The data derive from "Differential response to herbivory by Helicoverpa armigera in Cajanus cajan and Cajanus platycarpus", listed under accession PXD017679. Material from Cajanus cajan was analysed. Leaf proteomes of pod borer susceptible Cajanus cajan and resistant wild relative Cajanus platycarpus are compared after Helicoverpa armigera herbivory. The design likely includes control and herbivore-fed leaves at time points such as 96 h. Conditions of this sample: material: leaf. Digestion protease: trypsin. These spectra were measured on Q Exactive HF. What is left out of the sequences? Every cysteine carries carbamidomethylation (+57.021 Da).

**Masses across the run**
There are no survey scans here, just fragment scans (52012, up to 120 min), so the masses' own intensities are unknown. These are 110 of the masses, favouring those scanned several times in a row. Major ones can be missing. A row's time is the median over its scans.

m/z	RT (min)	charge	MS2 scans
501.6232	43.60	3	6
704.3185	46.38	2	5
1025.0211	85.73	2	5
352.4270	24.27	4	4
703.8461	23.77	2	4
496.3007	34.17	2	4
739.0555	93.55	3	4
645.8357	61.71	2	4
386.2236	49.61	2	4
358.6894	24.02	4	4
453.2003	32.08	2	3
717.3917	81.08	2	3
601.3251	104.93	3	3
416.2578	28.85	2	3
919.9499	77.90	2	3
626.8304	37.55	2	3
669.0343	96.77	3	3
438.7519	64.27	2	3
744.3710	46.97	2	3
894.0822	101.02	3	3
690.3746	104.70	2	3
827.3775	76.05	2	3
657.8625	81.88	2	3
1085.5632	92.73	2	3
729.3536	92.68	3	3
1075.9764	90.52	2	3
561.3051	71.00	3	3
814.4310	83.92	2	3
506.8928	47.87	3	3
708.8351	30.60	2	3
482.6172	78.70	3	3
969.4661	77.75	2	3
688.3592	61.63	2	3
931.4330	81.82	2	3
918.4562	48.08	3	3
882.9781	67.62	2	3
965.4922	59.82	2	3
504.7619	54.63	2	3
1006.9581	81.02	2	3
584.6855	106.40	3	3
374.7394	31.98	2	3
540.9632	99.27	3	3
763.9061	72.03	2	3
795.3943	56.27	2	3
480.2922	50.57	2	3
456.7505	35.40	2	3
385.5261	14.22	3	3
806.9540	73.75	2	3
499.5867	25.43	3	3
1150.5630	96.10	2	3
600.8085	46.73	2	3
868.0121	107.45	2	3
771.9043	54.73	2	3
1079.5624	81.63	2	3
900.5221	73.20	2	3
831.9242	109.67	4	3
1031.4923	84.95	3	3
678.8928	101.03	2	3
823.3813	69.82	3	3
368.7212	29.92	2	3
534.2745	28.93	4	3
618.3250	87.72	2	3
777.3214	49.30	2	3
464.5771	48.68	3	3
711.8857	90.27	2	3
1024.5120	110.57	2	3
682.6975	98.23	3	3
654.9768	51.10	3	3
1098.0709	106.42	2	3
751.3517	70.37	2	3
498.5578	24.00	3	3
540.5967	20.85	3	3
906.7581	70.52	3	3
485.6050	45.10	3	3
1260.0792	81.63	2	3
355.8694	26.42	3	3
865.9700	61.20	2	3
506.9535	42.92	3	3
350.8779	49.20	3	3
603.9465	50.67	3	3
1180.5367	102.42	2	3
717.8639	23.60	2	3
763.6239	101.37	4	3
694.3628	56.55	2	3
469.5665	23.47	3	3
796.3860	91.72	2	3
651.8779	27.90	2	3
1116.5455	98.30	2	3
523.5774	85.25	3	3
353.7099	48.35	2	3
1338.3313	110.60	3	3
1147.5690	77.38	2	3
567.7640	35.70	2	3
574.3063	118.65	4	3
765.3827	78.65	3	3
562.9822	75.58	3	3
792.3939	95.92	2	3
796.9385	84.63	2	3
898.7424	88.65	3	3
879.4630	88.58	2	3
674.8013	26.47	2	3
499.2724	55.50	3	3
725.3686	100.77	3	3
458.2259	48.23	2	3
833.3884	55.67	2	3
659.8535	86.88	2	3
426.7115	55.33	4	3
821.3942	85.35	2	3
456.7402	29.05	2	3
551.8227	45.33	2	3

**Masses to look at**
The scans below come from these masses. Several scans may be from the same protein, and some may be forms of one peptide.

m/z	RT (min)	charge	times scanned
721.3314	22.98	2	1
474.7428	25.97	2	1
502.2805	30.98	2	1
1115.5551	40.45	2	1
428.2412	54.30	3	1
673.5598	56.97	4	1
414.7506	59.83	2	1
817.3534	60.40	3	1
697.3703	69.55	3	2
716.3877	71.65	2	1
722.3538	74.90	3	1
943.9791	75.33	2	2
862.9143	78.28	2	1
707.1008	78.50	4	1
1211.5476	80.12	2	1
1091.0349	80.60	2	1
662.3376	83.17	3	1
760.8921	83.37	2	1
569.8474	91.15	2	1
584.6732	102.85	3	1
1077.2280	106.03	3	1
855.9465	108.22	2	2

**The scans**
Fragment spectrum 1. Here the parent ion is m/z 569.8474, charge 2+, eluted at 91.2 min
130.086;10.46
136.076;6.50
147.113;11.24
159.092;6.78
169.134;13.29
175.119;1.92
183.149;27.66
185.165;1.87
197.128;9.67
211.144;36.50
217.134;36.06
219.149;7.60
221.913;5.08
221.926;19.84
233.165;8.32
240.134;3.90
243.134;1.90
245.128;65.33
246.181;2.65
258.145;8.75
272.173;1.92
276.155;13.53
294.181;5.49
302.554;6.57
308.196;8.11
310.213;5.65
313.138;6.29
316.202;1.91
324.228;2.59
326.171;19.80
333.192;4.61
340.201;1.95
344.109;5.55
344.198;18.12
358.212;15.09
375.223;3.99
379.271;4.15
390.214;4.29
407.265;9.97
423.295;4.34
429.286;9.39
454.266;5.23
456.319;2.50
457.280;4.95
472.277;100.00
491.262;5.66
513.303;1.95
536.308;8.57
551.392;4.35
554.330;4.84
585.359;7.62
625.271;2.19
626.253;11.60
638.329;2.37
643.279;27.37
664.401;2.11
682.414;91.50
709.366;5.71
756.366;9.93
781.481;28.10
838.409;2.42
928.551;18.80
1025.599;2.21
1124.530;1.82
Likeliest peptide: LPFVPLPVEK
Certainty: very high, 99%
Fragment matches: [(472.28, "y4"), (682.41, "y6"), (245.13, "PF internal"), (211.14, "b2"), (217.13, "PF-CO internal"), (781.48, "y7"), (183.15, "a2"), (326.17, "PVE internal"), (928.55, "y8"), (344.20, "PFV internal"), (358.21, "b3"), (276.16, "y2"), (169.13, "VP-CO internal"), (147.11, "y1"), (130.09, "y1-NH3"), (407.27, "VPLP internal"), (197.13, "VP internal"), (429.29, "a4"), (258.15, "y2-H2O"), (536.31, "PLPVE internal"), (308.20, "PLP internal"), (585.36, "y5"), (310.21, "VPL internal"), (454.27, "y4-H2O"), (457.28, "b4"), (554.33, "b5"), (333.19, "y6-NH3^2"), (375.22, "y3"), (1025.60, "y9"), (664.40, "y6-H2O"), (340.20, "b3-H2O"), (513.30, "y9^2")]

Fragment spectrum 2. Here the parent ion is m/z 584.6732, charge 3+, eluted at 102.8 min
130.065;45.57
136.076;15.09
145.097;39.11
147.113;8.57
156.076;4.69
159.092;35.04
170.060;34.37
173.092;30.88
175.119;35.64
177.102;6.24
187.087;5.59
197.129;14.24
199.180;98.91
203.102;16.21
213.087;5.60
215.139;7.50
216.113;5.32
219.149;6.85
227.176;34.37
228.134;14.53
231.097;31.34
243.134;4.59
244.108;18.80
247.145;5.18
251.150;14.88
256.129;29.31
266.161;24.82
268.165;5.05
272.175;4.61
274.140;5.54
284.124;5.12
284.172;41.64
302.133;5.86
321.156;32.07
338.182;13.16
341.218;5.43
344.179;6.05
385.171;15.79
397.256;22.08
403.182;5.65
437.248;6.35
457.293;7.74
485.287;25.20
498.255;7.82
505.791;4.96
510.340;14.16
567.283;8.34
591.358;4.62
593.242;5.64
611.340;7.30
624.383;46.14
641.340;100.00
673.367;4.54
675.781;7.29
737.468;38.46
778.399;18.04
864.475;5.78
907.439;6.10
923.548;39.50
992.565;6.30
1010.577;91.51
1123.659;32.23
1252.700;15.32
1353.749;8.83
Likeliest peptide: ILTATELSWINLLHK
Certainty: very high, 99%
Fragment matches: [(199.18, "a2"), (1010.58, "y8"), (624.38, "y5"), (284.17, "y2"), (923.55, "y7"), (145.10, "TA-CO internal"), (737.47, "y6"), (159.09, "imm. W"), (227.18, "b2"), (1123.66, "y9"), (231.10, "TE internal"), (173.09, "TA internal"), (256.13, "TAT-H2O internal"), (266.16, "y2-H2O"), (397.26, "y3"), (203.10, "TE-CO internal"), (1252.70, "y10"), (251.15, "LH internal"), (228.13, "IN internal"), (197.13, "LT-H2O internal"), (510.34, "y4"), (1353.75, "y11"), (147.11, "y1"), (215.14, "LT internal"), (611.34, "b6-H2O"), (992.57, "y8-H2O"), (344.18, "TEL internal"), (302.13, "ATE internal"), (403.18, "TATE internal"), (213.09, "TE-H2O internal"), (274.14, "TAT internal"), (341.22, "INL internal"), (284.12, "ATE-H2O internal"), (505.79, "y8^2"), (243.13, "EL internal")]

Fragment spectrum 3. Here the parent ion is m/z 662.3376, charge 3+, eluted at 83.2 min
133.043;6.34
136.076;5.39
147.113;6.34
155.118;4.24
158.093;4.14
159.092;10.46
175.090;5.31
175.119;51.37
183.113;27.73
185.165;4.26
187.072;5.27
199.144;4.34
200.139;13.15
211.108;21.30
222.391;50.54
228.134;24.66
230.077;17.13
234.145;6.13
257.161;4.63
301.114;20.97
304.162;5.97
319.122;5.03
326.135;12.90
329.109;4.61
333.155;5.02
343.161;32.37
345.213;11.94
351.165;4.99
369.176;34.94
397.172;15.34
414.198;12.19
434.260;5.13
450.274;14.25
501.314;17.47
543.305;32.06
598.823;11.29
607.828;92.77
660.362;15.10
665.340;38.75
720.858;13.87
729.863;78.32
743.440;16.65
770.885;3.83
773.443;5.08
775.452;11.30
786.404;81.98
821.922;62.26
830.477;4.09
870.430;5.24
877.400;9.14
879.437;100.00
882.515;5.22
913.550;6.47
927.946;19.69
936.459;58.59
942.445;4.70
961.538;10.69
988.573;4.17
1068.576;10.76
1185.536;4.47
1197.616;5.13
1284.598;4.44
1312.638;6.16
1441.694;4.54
Likeliest peptide: LNDAIEDEGERLENLVR
Certainty: very high, 99%
Fragment matches: [(879.44, "y15^2"), (607.83, "y10^2"), (786.40, "y13^2"), (729.86, "y12^2"), (821.92, "y14^2"), (936.46, "y16^2"), (175.12, "y1"), (665.34, "y11^2"), (343.16, "b3"), (543.31, "y9^2"), (228.13, "b2"), (211.11, "b2-NH3"), (301.11, "NDA internal"), (927.95, "y16-NH3^2"), (501.31, "y4"), (230.08, "ND internal"), (743.44, "y6"), (397.17, "b4-NH3"), (450.27, "y7^2"), (720.86, "y12-H2O^2"), (200.14, "a2"), (326.14, "b3-NH3"), (414.20, "b4"), (598.82, "y10-H2O^2"), (1068.58, "y9-NH3"), (1312.64, "y11-NH3"), (187.07, "DA internal"), (870.43, "y15-H2O^2"), (882.52, "y7-NH3"), (1197.62, "y10-NH3"), (257.16, "y2-NH3"), (1441.69, "y12-NH3"), (158.09, "y1-NH3")]

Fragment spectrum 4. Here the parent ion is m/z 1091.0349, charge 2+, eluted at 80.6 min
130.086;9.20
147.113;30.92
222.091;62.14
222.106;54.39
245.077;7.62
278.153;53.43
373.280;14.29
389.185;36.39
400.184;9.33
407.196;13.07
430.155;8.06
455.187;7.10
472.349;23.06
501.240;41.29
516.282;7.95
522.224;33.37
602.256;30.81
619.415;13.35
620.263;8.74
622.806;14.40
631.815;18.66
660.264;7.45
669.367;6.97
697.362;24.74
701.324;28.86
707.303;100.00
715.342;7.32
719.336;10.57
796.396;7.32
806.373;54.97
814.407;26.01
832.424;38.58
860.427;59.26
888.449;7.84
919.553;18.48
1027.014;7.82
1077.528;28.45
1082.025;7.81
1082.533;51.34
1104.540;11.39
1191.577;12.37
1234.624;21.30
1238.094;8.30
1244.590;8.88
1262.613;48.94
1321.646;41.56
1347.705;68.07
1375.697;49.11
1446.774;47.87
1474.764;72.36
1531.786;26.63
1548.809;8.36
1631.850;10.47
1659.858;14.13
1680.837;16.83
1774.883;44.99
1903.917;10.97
Likeliest peptide: ESQRPVYPFSAIVGQDEMK
Certainty: very high, 98%
Fragment matches: [(707.30, "y6"), (1474.76, "b13"), (1347.71, "a12"), (860.43, "b7"), (806.37, "y7"), (278.15, "y2"), (1082.53, "prec-NH3^2"), (1375.70, "b12"), (1262.61, "b11"), (1446.77, "a13"), (1774.88, "b16"), (1321.65, "y12"), (501.24, "b4"), (389.19, "y3-H2O"), (522.22, "y4"), (147.11, "y1"), (1077.53, "y10"), (1531.79, "b14"), (697.36, "b6"), (1234.62, "a11"), (631.82, "b11^2"), (1680.84, "y15"), (622.81, "b11-H2O^2"), (1659.86, "b15"), (407.20, "y3"), (1191.58, "b10"), (1104.54, "b9"), (1903.92, "b17"), (1631.85, "a15"), (400.18, "VGQD internal"), (130.09, "y1-NH3"), (1244.59, "b11-H2O"), (430.16, "GQDE internal"), (516.28, "PFSAI internal"), (1082.03, "prec-H2O^2"), (245.08, "DE internal"), (669.37, "a6")]

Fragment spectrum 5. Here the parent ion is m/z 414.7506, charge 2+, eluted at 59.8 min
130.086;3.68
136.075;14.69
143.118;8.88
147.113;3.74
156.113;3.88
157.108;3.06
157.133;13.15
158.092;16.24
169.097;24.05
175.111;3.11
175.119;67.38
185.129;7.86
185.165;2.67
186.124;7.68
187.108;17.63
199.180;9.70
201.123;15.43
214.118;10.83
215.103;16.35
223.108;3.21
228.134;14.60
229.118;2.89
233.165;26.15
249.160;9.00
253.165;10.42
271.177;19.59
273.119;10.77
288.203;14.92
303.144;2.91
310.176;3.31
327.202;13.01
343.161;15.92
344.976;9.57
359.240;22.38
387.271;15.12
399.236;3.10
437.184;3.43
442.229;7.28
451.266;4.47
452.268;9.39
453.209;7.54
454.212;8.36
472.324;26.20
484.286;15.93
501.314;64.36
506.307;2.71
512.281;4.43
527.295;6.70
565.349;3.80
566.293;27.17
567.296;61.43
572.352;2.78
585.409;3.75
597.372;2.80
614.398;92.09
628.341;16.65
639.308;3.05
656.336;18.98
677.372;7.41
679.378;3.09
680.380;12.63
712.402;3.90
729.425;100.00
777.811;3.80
Likeliest peptide: VDINVLR
Certainty: very high, 99%
Fragment matches: [(729.43, "y6"), (614.40, "y5"), (175.12, "y1"), (501.31, "y4"), (271.18, "y2-NH3"), (187.11, "a2"), (215.10, "b2"), (158.09, "y1-NH3"), (484.29, "y4-NH3"), (343.16, "DIN internal"), (201.12, "DI-CO internal"), (387.27, "y3"), (288.20, "y2"), (228.13, "IN internal"), (327.20, "INV internal"), (214.12, "NV internal"), (186.12, "NV-CO internal"), (442.23, "b4"), (712.40, "y6-NH3"), (310.18, "b3-H2O"), (157.11, "y1-H2O"), (229.12, "DI internal"), (597.37, "y5-NH3")]
Looks chimeric with: LREQELIALR, charge 3, m/z 414.25; its peaks: y3 359.24, b3 399.24, y4 472.32, b4 527.30, y5 585.41, b5 656.34

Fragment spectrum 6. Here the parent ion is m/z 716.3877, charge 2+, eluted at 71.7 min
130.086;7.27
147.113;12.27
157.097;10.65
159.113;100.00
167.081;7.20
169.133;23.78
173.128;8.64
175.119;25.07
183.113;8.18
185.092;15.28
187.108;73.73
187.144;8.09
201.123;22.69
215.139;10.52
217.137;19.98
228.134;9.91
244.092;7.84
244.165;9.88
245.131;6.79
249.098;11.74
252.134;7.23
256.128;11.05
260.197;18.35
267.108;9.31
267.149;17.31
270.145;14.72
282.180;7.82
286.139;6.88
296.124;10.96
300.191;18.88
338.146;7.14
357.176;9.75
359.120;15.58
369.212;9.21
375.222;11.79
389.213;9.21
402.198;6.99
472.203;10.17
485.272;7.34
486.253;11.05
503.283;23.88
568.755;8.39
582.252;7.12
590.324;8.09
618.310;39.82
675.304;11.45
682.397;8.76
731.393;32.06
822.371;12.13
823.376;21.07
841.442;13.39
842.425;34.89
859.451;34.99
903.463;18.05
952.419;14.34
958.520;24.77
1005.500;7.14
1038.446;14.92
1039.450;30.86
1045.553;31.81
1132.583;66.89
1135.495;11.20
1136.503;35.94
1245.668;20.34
Likeliest peptide: SVLSSVQIDQDLK
Certainty: very high, 99%
Fragment matches: [(159.11, "a2"), (187.11, "b2"), (1132.58, "y10"), (618.31, "y5"), (859.45, "y7"), (842.43, "y7-NH3"), (731.39, "y6"), (1045.55, "y9"), (958.52, "y8"), (503.28, "y4"), (201.12, "LS internal"), (1245.67, "y11"), (300.19, "b3"), (260.20, "y2"), (359.12, "DQD internal"), (841.44, "y7-H2O"), (147.11, "y1"), (375.22, "y3"), (486.25, "y4-NH3"), (472.20, "IDQD internal"), (228.13, "VQ internal"), (357.18, "QID internal"), (369.21, "b4-H2O"), (173.13, "LS-CO internal"), (183.11, "LS-H2O internal"), (244.09, "DQ internal"), (282.18, "b3-H2O"), (485.27, "y4-H2O"), (130.09, "y1-NH3"), (402.20, "SSVQ internal")]
Looks chimeric with: FFPSEFGNDVDR, charge 2, m/z 715.32; its peaks: y1 175.12, y3 389.21, y6 675.30, y7 822.37, y9 1038.45, y10 1135.50

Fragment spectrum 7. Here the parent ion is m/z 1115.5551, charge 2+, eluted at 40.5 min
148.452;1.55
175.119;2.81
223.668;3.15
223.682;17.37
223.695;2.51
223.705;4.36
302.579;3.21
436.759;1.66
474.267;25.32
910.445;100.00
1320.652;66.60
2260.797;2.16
Likeliest peptide: no confident match

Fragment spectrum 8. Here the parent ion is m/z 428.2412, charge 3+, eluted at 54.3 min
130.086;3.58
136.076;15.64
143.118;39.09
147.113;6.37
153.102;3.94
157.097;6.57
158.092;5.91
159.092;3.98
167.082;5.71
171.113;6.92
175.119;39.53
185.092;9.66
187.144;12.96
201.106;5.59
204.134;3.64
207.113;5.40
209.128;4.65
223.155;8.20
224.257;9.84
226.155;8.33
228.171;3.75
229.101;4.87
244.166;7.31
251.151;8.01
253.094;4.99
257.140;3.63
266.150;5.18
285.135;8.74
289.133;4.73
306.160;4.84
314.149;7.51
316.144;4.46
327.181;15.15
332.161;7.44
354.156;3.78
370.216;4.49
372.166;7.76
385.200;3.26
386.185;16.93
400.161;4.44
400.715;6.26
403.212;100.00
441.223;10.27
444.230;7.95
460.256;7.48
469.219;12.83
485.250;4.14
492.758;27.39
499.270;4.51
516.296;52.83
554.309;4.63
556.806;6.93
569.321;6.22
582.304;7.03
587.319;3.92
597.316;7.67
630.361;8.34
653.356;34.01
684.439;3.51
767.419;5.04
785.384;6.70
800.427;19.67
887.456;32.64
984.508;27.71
Likeliest peptide: AVKPSFHLPMR
Certainty: very high, 99%
Fragment matches: [(403.21, "y3"), (516.30, "y4"), (175.12, "y1"), (143.12, "a2"), (653.36, "y5"), (887.46, "y7"), (984.51, "y8"), (492.76, "y8^2"), (800.43, "y6"), (386.19, "y3-NH3"), (327.18, "y5^2"), (469.22, "PSFH internal"), (185.09, "PS internal"), (285.14, "FH internal"), (630.36, "b6"), (226.16, "KP internal"), (223.16, "HL-CO internal"), (251.15, "HL internal"), (444.23, "y7^2"), (372.17, "SFH internal"), (314.15, "PSF-H2O internal"), (460.26, "KPSF internal"), (332.16, "PSF internal"), (582.30, "PSFHL internal"), (556.81, "y9^2"), (171.11, "b2"), (157.10, "PS-CO internal"), (400.72, "y6^2"), (158.09, "y1-NH3"), (167.08, "PS-H2O internal"), (201.11, "PM-CO internal"), (767.42, "b7"), (229.10, "PM internal"), (306.16, "y2"), (289.13, "y2-NH3"), (499.27, "y4-NH3"), (485.25, "SFHL internal"), (153.10, "b2-H2O"), (354.16, "SFH-H2O internal"), (228.17, "VK internal"), (257.14, "FH-CO internal"), (385.20, "y3-H2O")]

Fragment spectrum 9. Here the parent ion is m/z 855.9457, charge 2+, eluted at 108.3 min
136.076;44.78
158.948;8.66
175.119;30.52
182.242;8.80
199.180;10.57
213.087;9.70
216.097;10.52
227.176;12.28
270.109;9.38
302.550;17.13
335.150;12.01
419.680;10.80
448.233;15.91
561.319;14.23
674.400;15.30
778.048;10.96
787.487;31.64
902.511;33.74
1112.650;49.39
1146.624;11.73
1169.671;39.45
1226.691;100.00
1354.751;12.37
Likeliest peptide: DPGSQGGPLDILLLCR
Certainty: very high, 99%
Fragment matches: [(1226.69, "y11"), (1112.65, "y9"), (1169.67, "y10"), (902.51, "y7"), (787.49, "y6"), (175.12, "y1"), (448.23, "y3"), (674.40, "y5"), (561.32, "y4"), (1354.75, "y12"), (227.18, "IL internal"), (335.15, "y2"), (199.18, "IL-CO internal"), (216.10, "SQ internal"), (213.09, "b2"), (270.11, "b3")]

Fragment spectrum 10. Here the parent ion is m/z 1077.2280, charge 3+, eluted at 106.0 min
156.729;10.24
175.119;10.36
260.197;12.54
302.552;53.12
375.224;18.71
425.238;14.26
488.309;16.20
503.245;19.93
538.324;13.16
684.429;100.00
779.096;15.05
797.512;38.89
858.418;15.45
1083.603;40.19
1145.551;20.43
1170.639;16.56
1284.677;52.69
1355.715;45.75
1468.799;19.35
Likeliest peptide: LKDEDGSLMGVSTSNLLIANSGNDLPVIDLK picked at isotope +1
Certainty: high, 90%
Fragment matches: [(684.43, "y6"), (1284.68, "y12"), (1355.72, "y13"), (1083.60, "y10"), (797.51, "y7"), (1145.55, "b11"), (1468.80, "y14"), (375.22, "y3"), (1170.64, "y11"), (488.31, "y4"), (858.42, "b8"), (425.24, "DLPV internal"), (538.32, "PVIDL internal"), (260.20, "y2")]

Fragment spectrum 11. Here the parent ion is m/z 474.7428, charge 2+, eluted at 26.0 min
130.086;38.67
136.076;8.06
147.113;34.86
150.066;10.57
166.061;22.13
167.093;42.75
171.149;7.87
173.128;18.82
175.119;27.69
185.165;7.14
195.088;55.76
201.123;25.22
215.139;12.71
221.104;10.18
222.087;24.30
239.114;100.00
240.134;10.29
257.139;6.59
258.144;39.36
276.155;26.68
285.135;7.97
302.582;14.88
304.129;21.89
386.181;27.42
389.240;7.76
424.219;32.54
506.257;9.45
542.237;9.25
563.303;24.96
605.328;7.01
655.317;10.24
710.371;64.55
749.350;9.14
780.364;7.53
Likeliest peptide: THFSSIEK
Certainty: very high, 99%
Fragment matches: [(239.11, "b2"), (710.37, "y6"), (258.14, "y2-H2O"), (130.09, "y1-NH3"), (147.11, "y1"), (424.22, "y7^2"), (386.18, "b3"), (276.16, "y2"), (201.12, "SI internal"), (563.30, "y5"), (173.13, "SI-CO internal"), (655.32, "b6-H2O"), (221.10, "b2-H2O"), (542.24, "b5-H2O"), (285.14, "HF internal"), (389.24, "y3"), (257.14, "HF-CO internal")]

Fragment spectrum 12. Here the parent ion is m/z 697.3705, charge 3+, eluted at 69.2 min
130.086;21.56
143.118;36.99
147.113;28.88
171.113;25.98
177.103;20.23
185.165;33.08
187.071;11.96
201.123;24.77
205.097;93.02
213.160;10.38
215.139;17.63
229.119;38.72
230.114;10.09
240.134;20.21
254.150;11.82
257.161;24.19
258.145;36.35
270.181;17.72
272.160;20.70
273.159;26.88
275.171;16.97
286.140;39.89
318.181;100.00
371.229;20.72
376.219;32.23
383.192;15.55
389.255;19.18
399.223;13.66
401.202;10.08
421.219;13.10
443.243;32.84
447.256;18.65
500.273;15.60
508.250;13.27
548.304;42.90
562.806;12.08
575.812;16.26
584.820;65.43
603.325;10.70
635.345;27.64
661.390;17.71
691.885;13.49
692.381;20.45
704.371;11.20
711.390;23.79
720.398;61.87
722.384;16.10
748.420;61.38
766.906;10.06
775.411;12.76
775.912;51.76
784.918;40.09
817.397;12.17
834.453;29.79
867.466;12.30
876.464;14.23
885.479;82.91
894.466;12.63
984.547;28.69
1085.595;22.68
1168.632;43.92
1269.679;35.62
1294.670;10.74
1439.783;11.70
Likeliest peptide: no confident match

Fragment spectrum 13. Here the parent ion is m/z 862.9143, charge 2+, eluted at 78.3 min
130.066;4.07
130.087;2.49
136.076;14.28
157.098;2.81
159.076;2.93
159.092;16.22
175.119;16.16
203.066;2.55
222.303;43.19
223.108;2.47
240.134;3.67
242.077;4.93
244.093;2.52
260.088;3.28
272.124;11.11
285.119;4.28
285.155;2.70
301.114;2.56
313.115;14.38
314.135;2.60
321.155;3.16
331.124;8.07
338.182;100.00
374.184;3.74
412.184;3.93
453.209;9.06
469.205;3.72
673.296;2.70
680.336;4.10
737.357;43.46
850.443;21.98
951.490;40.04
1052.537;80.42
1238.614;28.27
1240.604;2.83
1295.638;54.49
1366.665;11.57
Likeliest peptide: VGDSAGWTTLGNIDYR
Certainty: very high, 99%
Fragment matches: [(338.18, "y2"), (1052.54, "y9"), (1295.64, "y11"), (737.36, "y6"), (951.49, "y8"), (1238.61, "y10"), (850.44, "y7"), (159.09, "imm. W"), (175.12, "y1"), (136.08, "imm. Y"), (1366.67, "y12"), (272.12, "b3"), (453.21, "y3"), (331.12, "GDSA internal"), (242.08, "GDS-H2O internal"), (680.34, "y5"), (412.18, "b5-H2O"), (469.21, "b6-H2O"), (260.09, "GDS internal"), (321.16, "y2-NH3"), (159.08, "SA internal"), (157.10, "b2"), (285.16, "LGN internal"), (673.30, "b7"), (203.07, "DS internal")]

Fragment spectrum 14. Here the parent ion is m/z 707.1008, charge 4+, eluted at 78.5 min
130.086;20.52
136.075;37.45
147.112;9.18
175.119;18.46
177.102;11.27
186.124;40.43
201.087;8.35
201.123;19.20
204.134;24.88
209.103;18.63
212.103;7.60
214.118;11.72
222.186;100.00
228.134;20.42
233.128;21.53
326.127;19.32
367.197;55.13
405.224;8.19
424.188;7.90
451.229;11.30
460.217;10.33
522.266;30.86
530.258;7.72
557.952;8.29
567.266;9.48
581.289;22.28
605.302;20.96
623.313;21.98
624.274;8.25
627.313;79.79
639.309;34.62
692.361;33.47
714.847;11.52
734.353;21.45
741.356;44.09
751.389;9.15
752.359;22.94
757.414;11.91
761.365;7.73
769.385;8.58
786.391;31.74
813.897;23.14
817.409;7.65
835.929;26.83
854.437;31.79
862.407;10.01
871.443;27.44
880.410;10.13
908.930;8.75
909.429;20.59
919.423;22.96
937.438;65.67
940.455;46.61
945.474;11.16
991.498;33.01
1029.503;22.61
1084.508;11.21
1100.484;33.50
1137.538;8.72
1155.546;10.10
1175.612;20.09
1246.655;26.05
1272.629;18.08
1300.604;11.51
Likeliest peptide: EAIHATEQGFAVGMHAALHINPYYGK
Certainty: very high, 99%
Fragment matches: [(627.31, "y5"), (937.44, "b9"), (367.20, "y3"), (741.36, "y6"), (186.12, "y2-H2O"), (136.08, "imm. Y"), (692.36, "y12^2"), (991.50, "y8"), (854.44, "y7"), (786.39, "y14^2"), (522.27, "b5"), (871.44, "y16^2"), (835.93, "y15^2"), (1246.66, "y11"), (204.13, "y2"), (919.42, "b9-H2O"), (752.36, "b7"), (623.31, "b6"), (605.30, "b6-H2O"), (909.43, "b18-NH3^2"), (130.09, "y1-NH3"), (228.13, "IN internal"), (1175.61, "y10"), (326.13, "GMH internal"), (209.10, "HA internal"), (451.23, "b4"), (1084.51, "b10"), (460.22, "b9-H2O^2"), (880.41, "b8"), (1155.55, "b11"), (862.41, "b8-H2O"), (147.11, "y1"), (1137.54, "b11-H2O"), (201.09, "b2"), (424.19, "PYY internal"), (530.26, "y4"), (212.10, "NP internal")]

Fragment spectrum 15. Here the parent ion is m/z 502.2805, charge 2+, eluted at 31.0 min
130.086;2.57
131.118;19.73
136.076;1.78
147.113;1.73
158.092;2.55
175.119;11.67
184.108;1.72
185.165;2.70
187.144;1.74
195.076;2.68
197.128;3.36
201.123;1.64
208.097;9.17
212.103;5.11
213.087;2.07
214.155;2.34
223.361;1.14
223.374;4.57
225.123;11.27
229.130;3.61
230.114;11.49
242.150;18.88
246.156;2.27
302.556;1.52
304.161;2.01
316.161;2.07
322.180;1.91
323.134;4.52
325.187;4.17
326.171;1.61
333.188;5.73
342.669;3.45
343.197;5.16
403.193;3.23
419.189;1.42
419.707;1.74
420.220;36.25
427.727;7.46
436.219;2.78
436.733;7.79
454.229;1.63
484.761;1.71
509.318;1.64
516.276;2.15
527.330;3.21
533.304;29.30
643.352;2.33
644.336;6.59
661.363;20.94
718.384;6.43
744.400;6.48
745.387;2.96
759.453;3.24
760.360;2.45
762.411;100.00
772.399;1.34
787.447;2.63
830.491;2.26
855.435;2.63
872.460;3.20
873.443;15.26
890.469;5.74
Likeliest peptide: LQTQISSAR
Certainty: very high, 99%
Fragment matches: [(762.41, "y7"), (420.22, "y4"), (533.30, "y5"), (661.36, "y6"), (242.15, "b2"), (873.44, "y8-NH3"), (175.12, "y1"), (230.11, "QT internal"), (225.12, "b2-NH3"), (436.73, "y8-H2O^2"), (644.34, "y6-NH3"), (744.40, "y7-H2O"), (890.47, "y8"), (333.19, "y3"), (343.20, "b3"), (212.10, "QT-H2O internal"), (325.19, "b3-H2O"), (229.13, "y2-NH3"), (403.19, "y4-NH3"), (872.46, "y8-H2O"), (745.39, "y7-NH3"), (158.09, "y1-NH3"), (214.16, "a2"), (643.35, "y6-H2O"), (246.16, "y2"), (516.28, "y5-NH3"), (316.16, "y3-NH3"), (322.18, "y6-H2O^2"), (201.12, "IS internal"), (454.23, "b4-NH3"), (326.17, "b3-NH3")]

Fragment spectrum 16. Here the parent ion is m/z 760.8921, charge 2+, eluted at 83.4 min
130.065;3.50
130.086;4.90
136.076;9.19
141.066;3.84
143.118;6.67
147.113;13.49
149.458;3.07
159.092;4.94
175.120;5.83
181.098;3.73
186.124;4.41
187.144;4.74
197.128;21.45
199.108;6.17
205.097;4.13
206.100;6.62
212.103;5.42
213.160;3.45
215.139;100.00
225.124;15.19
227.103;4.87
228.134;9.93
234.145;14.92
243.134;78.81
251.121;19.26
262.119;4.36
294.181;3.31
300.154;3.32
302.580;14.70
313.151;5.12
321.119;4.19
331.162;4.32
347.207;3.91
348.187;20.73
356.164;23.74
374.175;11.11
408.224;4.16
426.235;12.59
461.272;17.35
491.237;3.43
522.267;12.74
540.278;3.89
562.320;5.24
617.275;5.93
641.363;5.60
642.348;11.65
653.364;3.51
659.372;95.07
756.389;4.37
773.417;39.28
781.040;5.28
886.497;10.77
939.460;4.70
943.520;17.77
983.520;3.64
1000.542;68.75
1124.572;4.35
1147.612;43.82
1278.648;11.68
Likeliest peptide: ELMFGGLNPTLNSK
Certainty: very high, 99%
Fragment matches: [(215.14, "a2"), (659.37, "y6"), (243.13, "b2"), (1000.54, "y10"), (1147.61, "y11"), (773.42, "y7"), (356.16, "b3-H2O"), (348.19, "y3"), (943.52, "y9"), (461.27, "y4"), (225.12, "b2-H2O"), (234.15, "y2"), (147.11, "y1"), (426.24, "LNPT internal"), (1278.65, "y12"), (642.35, "y6-NH3"), (374.18, "b3"), (886.50, "y8"), (228.13, "LN internal"), (199.11, "PT internal"), (617.28, "b6-H2O"), (641.36, "y6-H2O"), (212.10, "NP internal"), (562.32, "y5"), (313.15, "NPT internal"), (130.09, "y1-NH3"), (756.39, "y7-NH3"), (262.12, "FGG internal"), (331.16, "y3-NH3"), (205.10, "FG internal"), (181.10, "PT-H2O internal"), (983.52, "y10-NH3")]

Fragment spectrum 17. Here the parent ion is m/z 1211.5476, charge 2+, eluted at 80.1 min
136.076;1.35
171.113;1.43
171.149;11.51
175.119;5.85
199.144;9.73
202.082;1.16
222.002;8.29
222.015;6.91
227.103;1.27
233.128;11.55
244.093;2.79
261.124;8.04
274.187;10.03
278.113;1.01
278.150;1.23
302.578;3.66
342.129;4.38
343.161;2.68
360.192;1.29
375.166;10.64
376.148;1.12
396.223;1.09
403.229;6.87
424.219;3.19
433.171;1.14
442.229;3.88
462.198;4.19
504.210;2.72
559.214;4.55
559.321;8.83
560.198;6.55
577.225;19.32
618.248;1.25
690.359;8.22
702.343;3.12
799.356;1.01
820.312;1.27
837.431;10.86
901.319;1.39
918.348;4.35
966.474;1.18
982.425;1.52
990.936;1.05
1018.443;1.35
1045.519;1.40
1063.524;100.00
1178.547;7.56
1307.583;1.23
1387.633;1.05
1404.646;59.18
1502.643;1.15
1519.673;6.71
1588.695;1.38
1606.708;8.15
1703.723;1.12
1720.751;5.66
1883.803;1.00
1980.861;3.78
Likeliest peptide: VVAGDPYNSDPEDPEFMGVEVR
Certainty: very high, 99%
Fragment matches: [(1063.52, "y9"), (1404.65, "y12"), (577.23, "PYNSD internal"), (233.13, "PY-CO internal"), (171.15, "a2"), (837.43, "y7"), (375.17, "PYN internal"), (274.19, "y2"), (199.14, "b2"), (559.32, "y5"), (690.36, "y6"), (1606.71, "y14"), (261.12, "PY internal"), (1178.55, "y10"), (403.23, "y3"), (1519.67, "y13"), (175.12, "y1"), (1720.75, "y15"), (342.13, "DPE internal"), (462.20, "PYNS internal"), (442.23, "b5"), (1980.86, "y17"), (424.22, "b5-H2O"), (702.34, "b7"), (244.09, "AGD internal"), (343.16, "VAGD internal"), (982.43, "y17-NH3^2"), (171.11, "VA internal"), (1045.52, "y9-H2O"), (1588.70, "y14-H2O"), (136.08, "imm. Y"), (1018.44, "b10"), (227.10, "PE internal"), (1307.58, "y11"), (966.47, "y8"), (202.08, "NS internal"), (1502.64, "y13-NH3"), (433.17, "GDPY internal"), (1703.72, "y15-NH3"), (376.15, "DPY internal"), (990.94, "y17^2"), (1387.63, "y12-NH3"), (799.36, "b8-NH3"), (278.11, "YN internal"), (1883.80, "y16")]

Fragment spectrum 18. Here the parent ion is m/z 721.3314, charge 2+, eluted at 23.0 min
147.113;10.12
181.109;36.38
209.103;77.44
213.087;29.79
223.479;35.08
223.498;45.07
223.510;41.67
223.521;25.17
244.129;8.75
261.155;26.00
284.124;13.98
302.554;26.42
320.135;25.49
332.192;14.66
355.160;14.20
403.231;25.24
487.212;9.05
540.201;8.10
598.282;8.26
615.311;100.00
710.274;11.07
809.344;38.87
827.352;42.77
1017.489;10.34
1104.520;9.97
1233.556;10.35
Likeliest peptide: HAESDTSVPDAANK
Certainty: very high, 99%
Fragment matches: [(615.31, "y6"), (209.10, "b2"), (827.35, "b8"), (809.34, "b8-H2O"), (181.11, "a2"), (213.09, "PD internal"), (261.16, "y2"), (320.14, "b3-H2O"), (403.23, "y4"), (332.19, "y3"), (355.16, "PDAA internal"), (284.12, "PDA internal"), (710.27, "b7-H2O"), (1233.56, "y12"), (1017.49, "y10"), (147.11, "y1"), (1104.52, "y11"), (244.13, "y2-NH3"), (598.28, "y6-NH3"), (540.20, "b5")]

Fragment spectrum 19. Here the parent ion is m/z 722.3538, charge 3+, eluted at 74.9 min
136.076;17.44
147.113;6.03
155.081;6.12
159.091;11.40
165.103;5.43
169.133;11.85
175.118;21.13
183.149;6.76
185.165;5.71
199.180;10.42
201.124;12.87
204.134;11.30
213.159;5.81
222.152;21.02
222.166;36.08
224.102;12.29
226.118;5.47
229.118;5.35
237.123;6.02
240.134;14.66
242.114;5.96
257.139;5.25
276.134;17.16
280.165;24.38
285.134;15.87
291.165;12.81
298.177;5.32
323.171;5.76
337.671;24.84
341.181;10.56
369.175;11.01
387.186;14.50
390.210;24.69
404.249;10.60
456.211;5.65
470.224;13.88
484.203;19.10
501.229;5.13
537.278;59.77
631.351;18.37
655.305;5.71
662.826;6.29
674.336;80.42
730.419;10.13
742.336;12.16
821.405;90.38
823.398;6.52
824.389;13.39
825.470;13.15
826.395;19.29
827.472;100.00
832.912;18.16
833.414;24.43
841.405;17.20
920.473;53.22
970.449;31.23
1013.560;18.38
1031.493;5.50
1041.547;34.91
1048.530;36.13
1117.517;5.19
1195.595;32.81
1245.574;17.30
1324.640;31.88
Likeliest peptide: KEENPGSVEFQVFHFTNR
Certainty: very high, 99%
Fragment matches: [(821.41, "y6"), (674.34, "y5"), (537.28, "y4"), (920.47, "y7"), (1048.53, "y8"), (1195.60, "y9"), (1324.64, "y10"), (970.45, "b9"), (337.67, "y5^2"), (390.21, "y3"), (833.41, "y14^2 isotope"), (175.12, "y1"), (484.20, "b4-NH3"), (832.91, "y14^2"), (1245.57, "b11"), (841.41, "b8"), (276.13, "FQ internal"), (285.13, "FH internal"), (240.13, "b2-H2O"), (387.19, "b3"), (470.22, "PGSVE internal"), (201.12, "VE-CO internal"), (742.34, "b7"), (369.18, "b3-H2O"), (341.18, "PGSV internal"), (823.40, "b8-H2O"), (662.83, "y10^2"), (155.08, "PG internal"), (242.11, "b4-H2O^2"), (655.31, "b6"), (229.12, "VE internal"), (257.14, "FH-CO internal"), (1117.52, "b10"), (501.23, "b4")]
Looks chimeric with: RQQWLLSELSGK, charge 2, m/z 722.90; its peaks: y1 147.11, y2 204.13, y3 291.17, y4 404.25, b6 825.47, b8 1041.55

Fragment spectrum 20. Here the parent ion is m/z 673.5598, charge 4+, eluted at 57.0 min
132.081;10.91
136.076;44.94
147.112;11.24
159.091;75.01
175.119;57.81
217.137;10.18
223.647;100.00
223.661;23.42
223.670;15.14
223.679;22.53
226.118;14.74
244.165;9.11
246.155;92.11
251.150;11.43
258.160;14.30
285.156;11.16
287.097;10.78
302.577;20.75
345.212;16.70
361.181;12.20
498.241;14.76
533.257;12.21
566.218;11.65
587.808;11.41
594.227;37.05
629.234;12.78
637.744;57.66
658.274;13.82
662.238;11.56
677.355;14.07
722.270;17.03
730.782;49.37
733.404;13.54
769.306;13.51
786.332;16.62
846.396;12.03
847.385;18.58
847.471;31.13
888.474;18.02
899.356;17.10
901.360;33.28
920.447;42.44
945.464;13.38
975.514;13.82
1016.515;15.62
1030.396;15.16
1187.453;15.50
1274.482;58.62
Likeliest peptide: IKQYTDNGIVVWSGNDDQCHDAR
Certainty: very high, 99%
Fragment matches: [(246.16, "y2"), (159.09, "imm. W"), (1274.48, "y11"), (175.12, "y1"), (637.74, "y11^2"), (730.78, "y12^2"), (136.08, "imm. Y"), (920.45, "b8"), (594.23, "y10^2"), (901.36, "y7"), (722.27, "y12-NH3^2"), (786.33, "y6"), (1016.52, "b9-NH3"), (1187.45, "y10"), (498.24, "y4"), (658.27, "y5"), (769.31, "y6-NH3"), (629.23, "y11-NH3^2"), (361.18, "y3"), (846.40, "b7-NH3"), (285.16, "NGI internal"), (287.10, "DNG internal")]

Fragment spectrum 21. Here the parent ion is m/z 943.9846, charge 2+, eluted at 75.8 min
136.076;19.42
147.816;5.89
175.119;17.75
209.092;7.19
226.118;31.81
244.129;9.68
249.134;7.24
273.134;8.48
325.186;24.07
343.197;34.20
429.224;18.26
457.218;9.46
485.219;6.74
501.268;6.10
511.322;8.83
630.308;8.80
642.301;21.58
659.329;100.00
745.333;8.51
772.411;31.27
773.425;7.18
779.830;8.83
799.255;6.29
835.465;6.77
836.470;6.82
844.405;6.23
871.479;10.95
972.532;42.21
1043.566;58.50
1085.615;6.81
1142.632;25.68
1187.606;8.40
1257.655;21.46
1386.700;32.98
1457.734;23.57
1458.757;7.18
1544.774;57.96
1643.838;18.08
Likeliest peptide: DKVSADDIATVIPNCLR
Certainty: very high, 99%
Fragment matches: [(659.33, "y5"), (1043.57, "y9"), (1544.77, "y14"), (972.53, "y8"), (343.20, "b3"), (1386.70, "y12"), (226.12, "b2-H2O"), (772.41, "y6"), (325.19, "b3-H2O"), (1457.73, "y13"), (642.30, "y5-NH3"), (1643.84, "y15"), (175.12, "y1"), (871.48, "y7"), (244.13, "b2"), (485.22, "IPNC internal"), (844.41, "b8"), (501.27, "b5")]

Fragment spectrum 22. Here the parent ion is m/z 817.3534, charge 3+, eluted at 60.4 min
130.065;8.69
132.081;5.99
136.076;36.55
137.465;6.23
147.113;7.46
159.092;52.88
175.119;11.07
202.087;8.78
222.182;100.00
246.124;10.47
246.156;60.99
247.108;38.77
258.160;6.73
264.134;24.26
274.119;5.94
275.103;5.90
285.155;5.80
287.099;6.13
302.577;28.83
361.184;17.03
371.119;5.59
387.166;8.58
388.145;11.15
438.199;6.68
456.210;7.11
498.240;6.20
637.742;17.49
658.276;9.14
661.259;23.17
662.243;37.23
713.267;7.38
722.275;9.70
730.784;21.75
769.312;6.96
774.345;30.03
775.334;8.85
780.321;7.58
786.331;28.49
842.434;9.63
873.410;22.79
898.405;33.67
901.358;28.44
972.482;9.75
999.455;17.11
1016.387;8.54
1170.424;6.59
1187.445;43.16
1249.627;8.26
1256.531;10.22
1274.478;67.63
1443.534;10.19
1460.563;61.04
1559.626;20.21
Compared with scan 20, the neutral mass is about 241.17 Da lighter. Shared peaks include scan 20's y4, y5, y6, y7, y10, y11, y11^2 and y12^2.
Likeliest peptide: QYTDNGIVVWSGNDDQCHDAR
Certainty: very high, 99%
Fragment matches: [(1274.48, "y11"), (1460.56, "y12"), (246.16, "y2"), (159.09, "imm. W"), (1187.45, "y10"), (662.24, "b6-NH3"), (136.08, "imm. Y"), (774.35, "b7-H2O"), (786.33, "y6"), (901.36, "y7"), (264.13, "a2"), (661.26, "b6-H2O"), (873.41, "b8-H2O"), (730.78, "y12^2"), (1559.63, "y13"), (637.74, "y11^2"), (361.18, "y3"), (388.15, "TDNG internal"), (175.12, "y1"), (1443.53, "y12-NH3"), (972.48, "b9-H2O"), (722.28, "y12-NH3^2"), (658.28, "y5"), (775.33, "b7-NH3"), (1016.39, "y8"), (780.32, "y13^2"), (769.31, "y6-NH3"), (1170.42, "y10-NH3"), (498.24, "y4"), (287.10, "DNG internal"), (274.12, "b2-H2O"), (275.10, "b2-NH3"), (285.16, "NGI internal")]

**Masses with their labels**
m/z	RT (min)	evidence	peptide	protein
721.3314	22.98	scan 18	HAESDTSVPDAANK	Uncharacterized protein At2g17340 family (A0A151U5Q1)
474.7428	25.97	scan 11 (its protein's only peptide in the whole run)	THFSSIEK	Serine/threonine-protein kinase ATM (A0A151SFM0) (rests on one peptide)
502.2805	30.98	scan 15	LQTQISSAR	magnesium chelatase (A0A151R3L3)
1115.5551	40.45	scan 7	unassigned	-
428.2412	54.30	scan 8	AVKPSFHLPMR	4-hydroxy-tetrahydrodipicolinate synthase (A0A151TB47)
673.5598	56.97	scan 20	IKQYTDNGIVVWSGNDDQCHDAR	4-hydroxy-tetrahydrodipicolinate synthase (A0A151TB47)
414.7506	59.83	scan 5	VDINVLR	Mavicyanin (A0A151U6X6)
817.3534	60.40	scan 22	QYTDNGIVVWSGNDDQCHDAR	4-hydroxy-tetrahydrodipicolinate synthase (A0A151TB47)
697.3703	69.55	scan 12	unassigned	-
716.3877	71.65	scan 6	SVLSSVQIDQDLK	magnesium chelatase (A0A151R3L3)
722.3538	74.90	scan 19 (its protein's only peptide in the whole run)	KEENPGSVEFQVFHFTNR	rps15 (rests on one peptide)
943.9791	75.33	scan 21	DKVSADDIATVIPNCLR	a variant or close relative of magnesium chelatase (A0A151R3L3)
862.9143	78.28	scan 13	VGDSAGWTTLGNIDYR	Mavicyanin (A0A151U6X6)
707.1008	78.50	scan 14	EAIHATEQGFAVGMHAALHINPYYGK	4-hydroxy-tetrahydrodipicolinate synthase (A0A151TB47)
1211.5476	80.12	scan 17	VVAGDPYNSDPEDPEFMGVEVR	magnesium chelatase (A0A151R3L3)
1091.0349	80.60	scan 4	ESQRPVYPFSAIVGQDEMK	magnesium chelatase (A0A151R3L3)
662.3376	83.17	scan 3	LNDAIEDEGERLENLVR	Uncharacterized protein At2g17340 family (A0A151U5Q1)
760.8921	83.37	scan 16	ELMFGGLNPTLNSK	4-hydroxy-tetrahydrodipicolinate synthase (A0A151TB47)
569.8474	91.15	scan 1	LPFVPLPVEK	4-hydroxy-tetrahydrodipicolinate synthase (A0A151TB47)
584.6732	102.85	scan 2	ILTATELSWINLLHK	Uncharacterized protein At2g17340 family (A0A151U5Q1)
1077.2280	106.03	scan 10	LKDEDGSLMGVSTSNLLIANSGNDLPVIDLK picked at isotope +1	Uncharacterized protein At2g17340 family (A0A151U5Q1)
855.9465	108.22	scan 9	DPGSQGGPLDILLLCR	Uncharacterized protein At2g17340 family (A0A151U5Q1)

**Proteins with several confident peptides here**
- Scans 1, 8, 14, 16, 20 and 22: 6 peptides of 4-hydroxy-tetrahydrodipicolinate synthase (KK1_018872, A0A151TB47). These scans cover residues 38-48, 145-170, 228-250, 272-285 and 318-327 of its 363 residues.
- Scans 2, 3, 9, 10 and 18: 5 peptides of Uncharacterized protein At2g17340 family (KK1_007301, A0A151U5Q1). These scans cover residues 34-48, 56-69, 87-102, 138-154 and 223-253 of its 319 residues.
- Scans 4, 6, 15, 17 and 21: 5 peptides of magnesium chelatase (KK1_041727, A0A151R3L3) or of its close relatives.
- Scans 5 and 13: 2 peptides of Mavicyanin (KK1_007739, A0A151U6X6). These scans cover residues 27-42 and 118-124 of its 181 residues.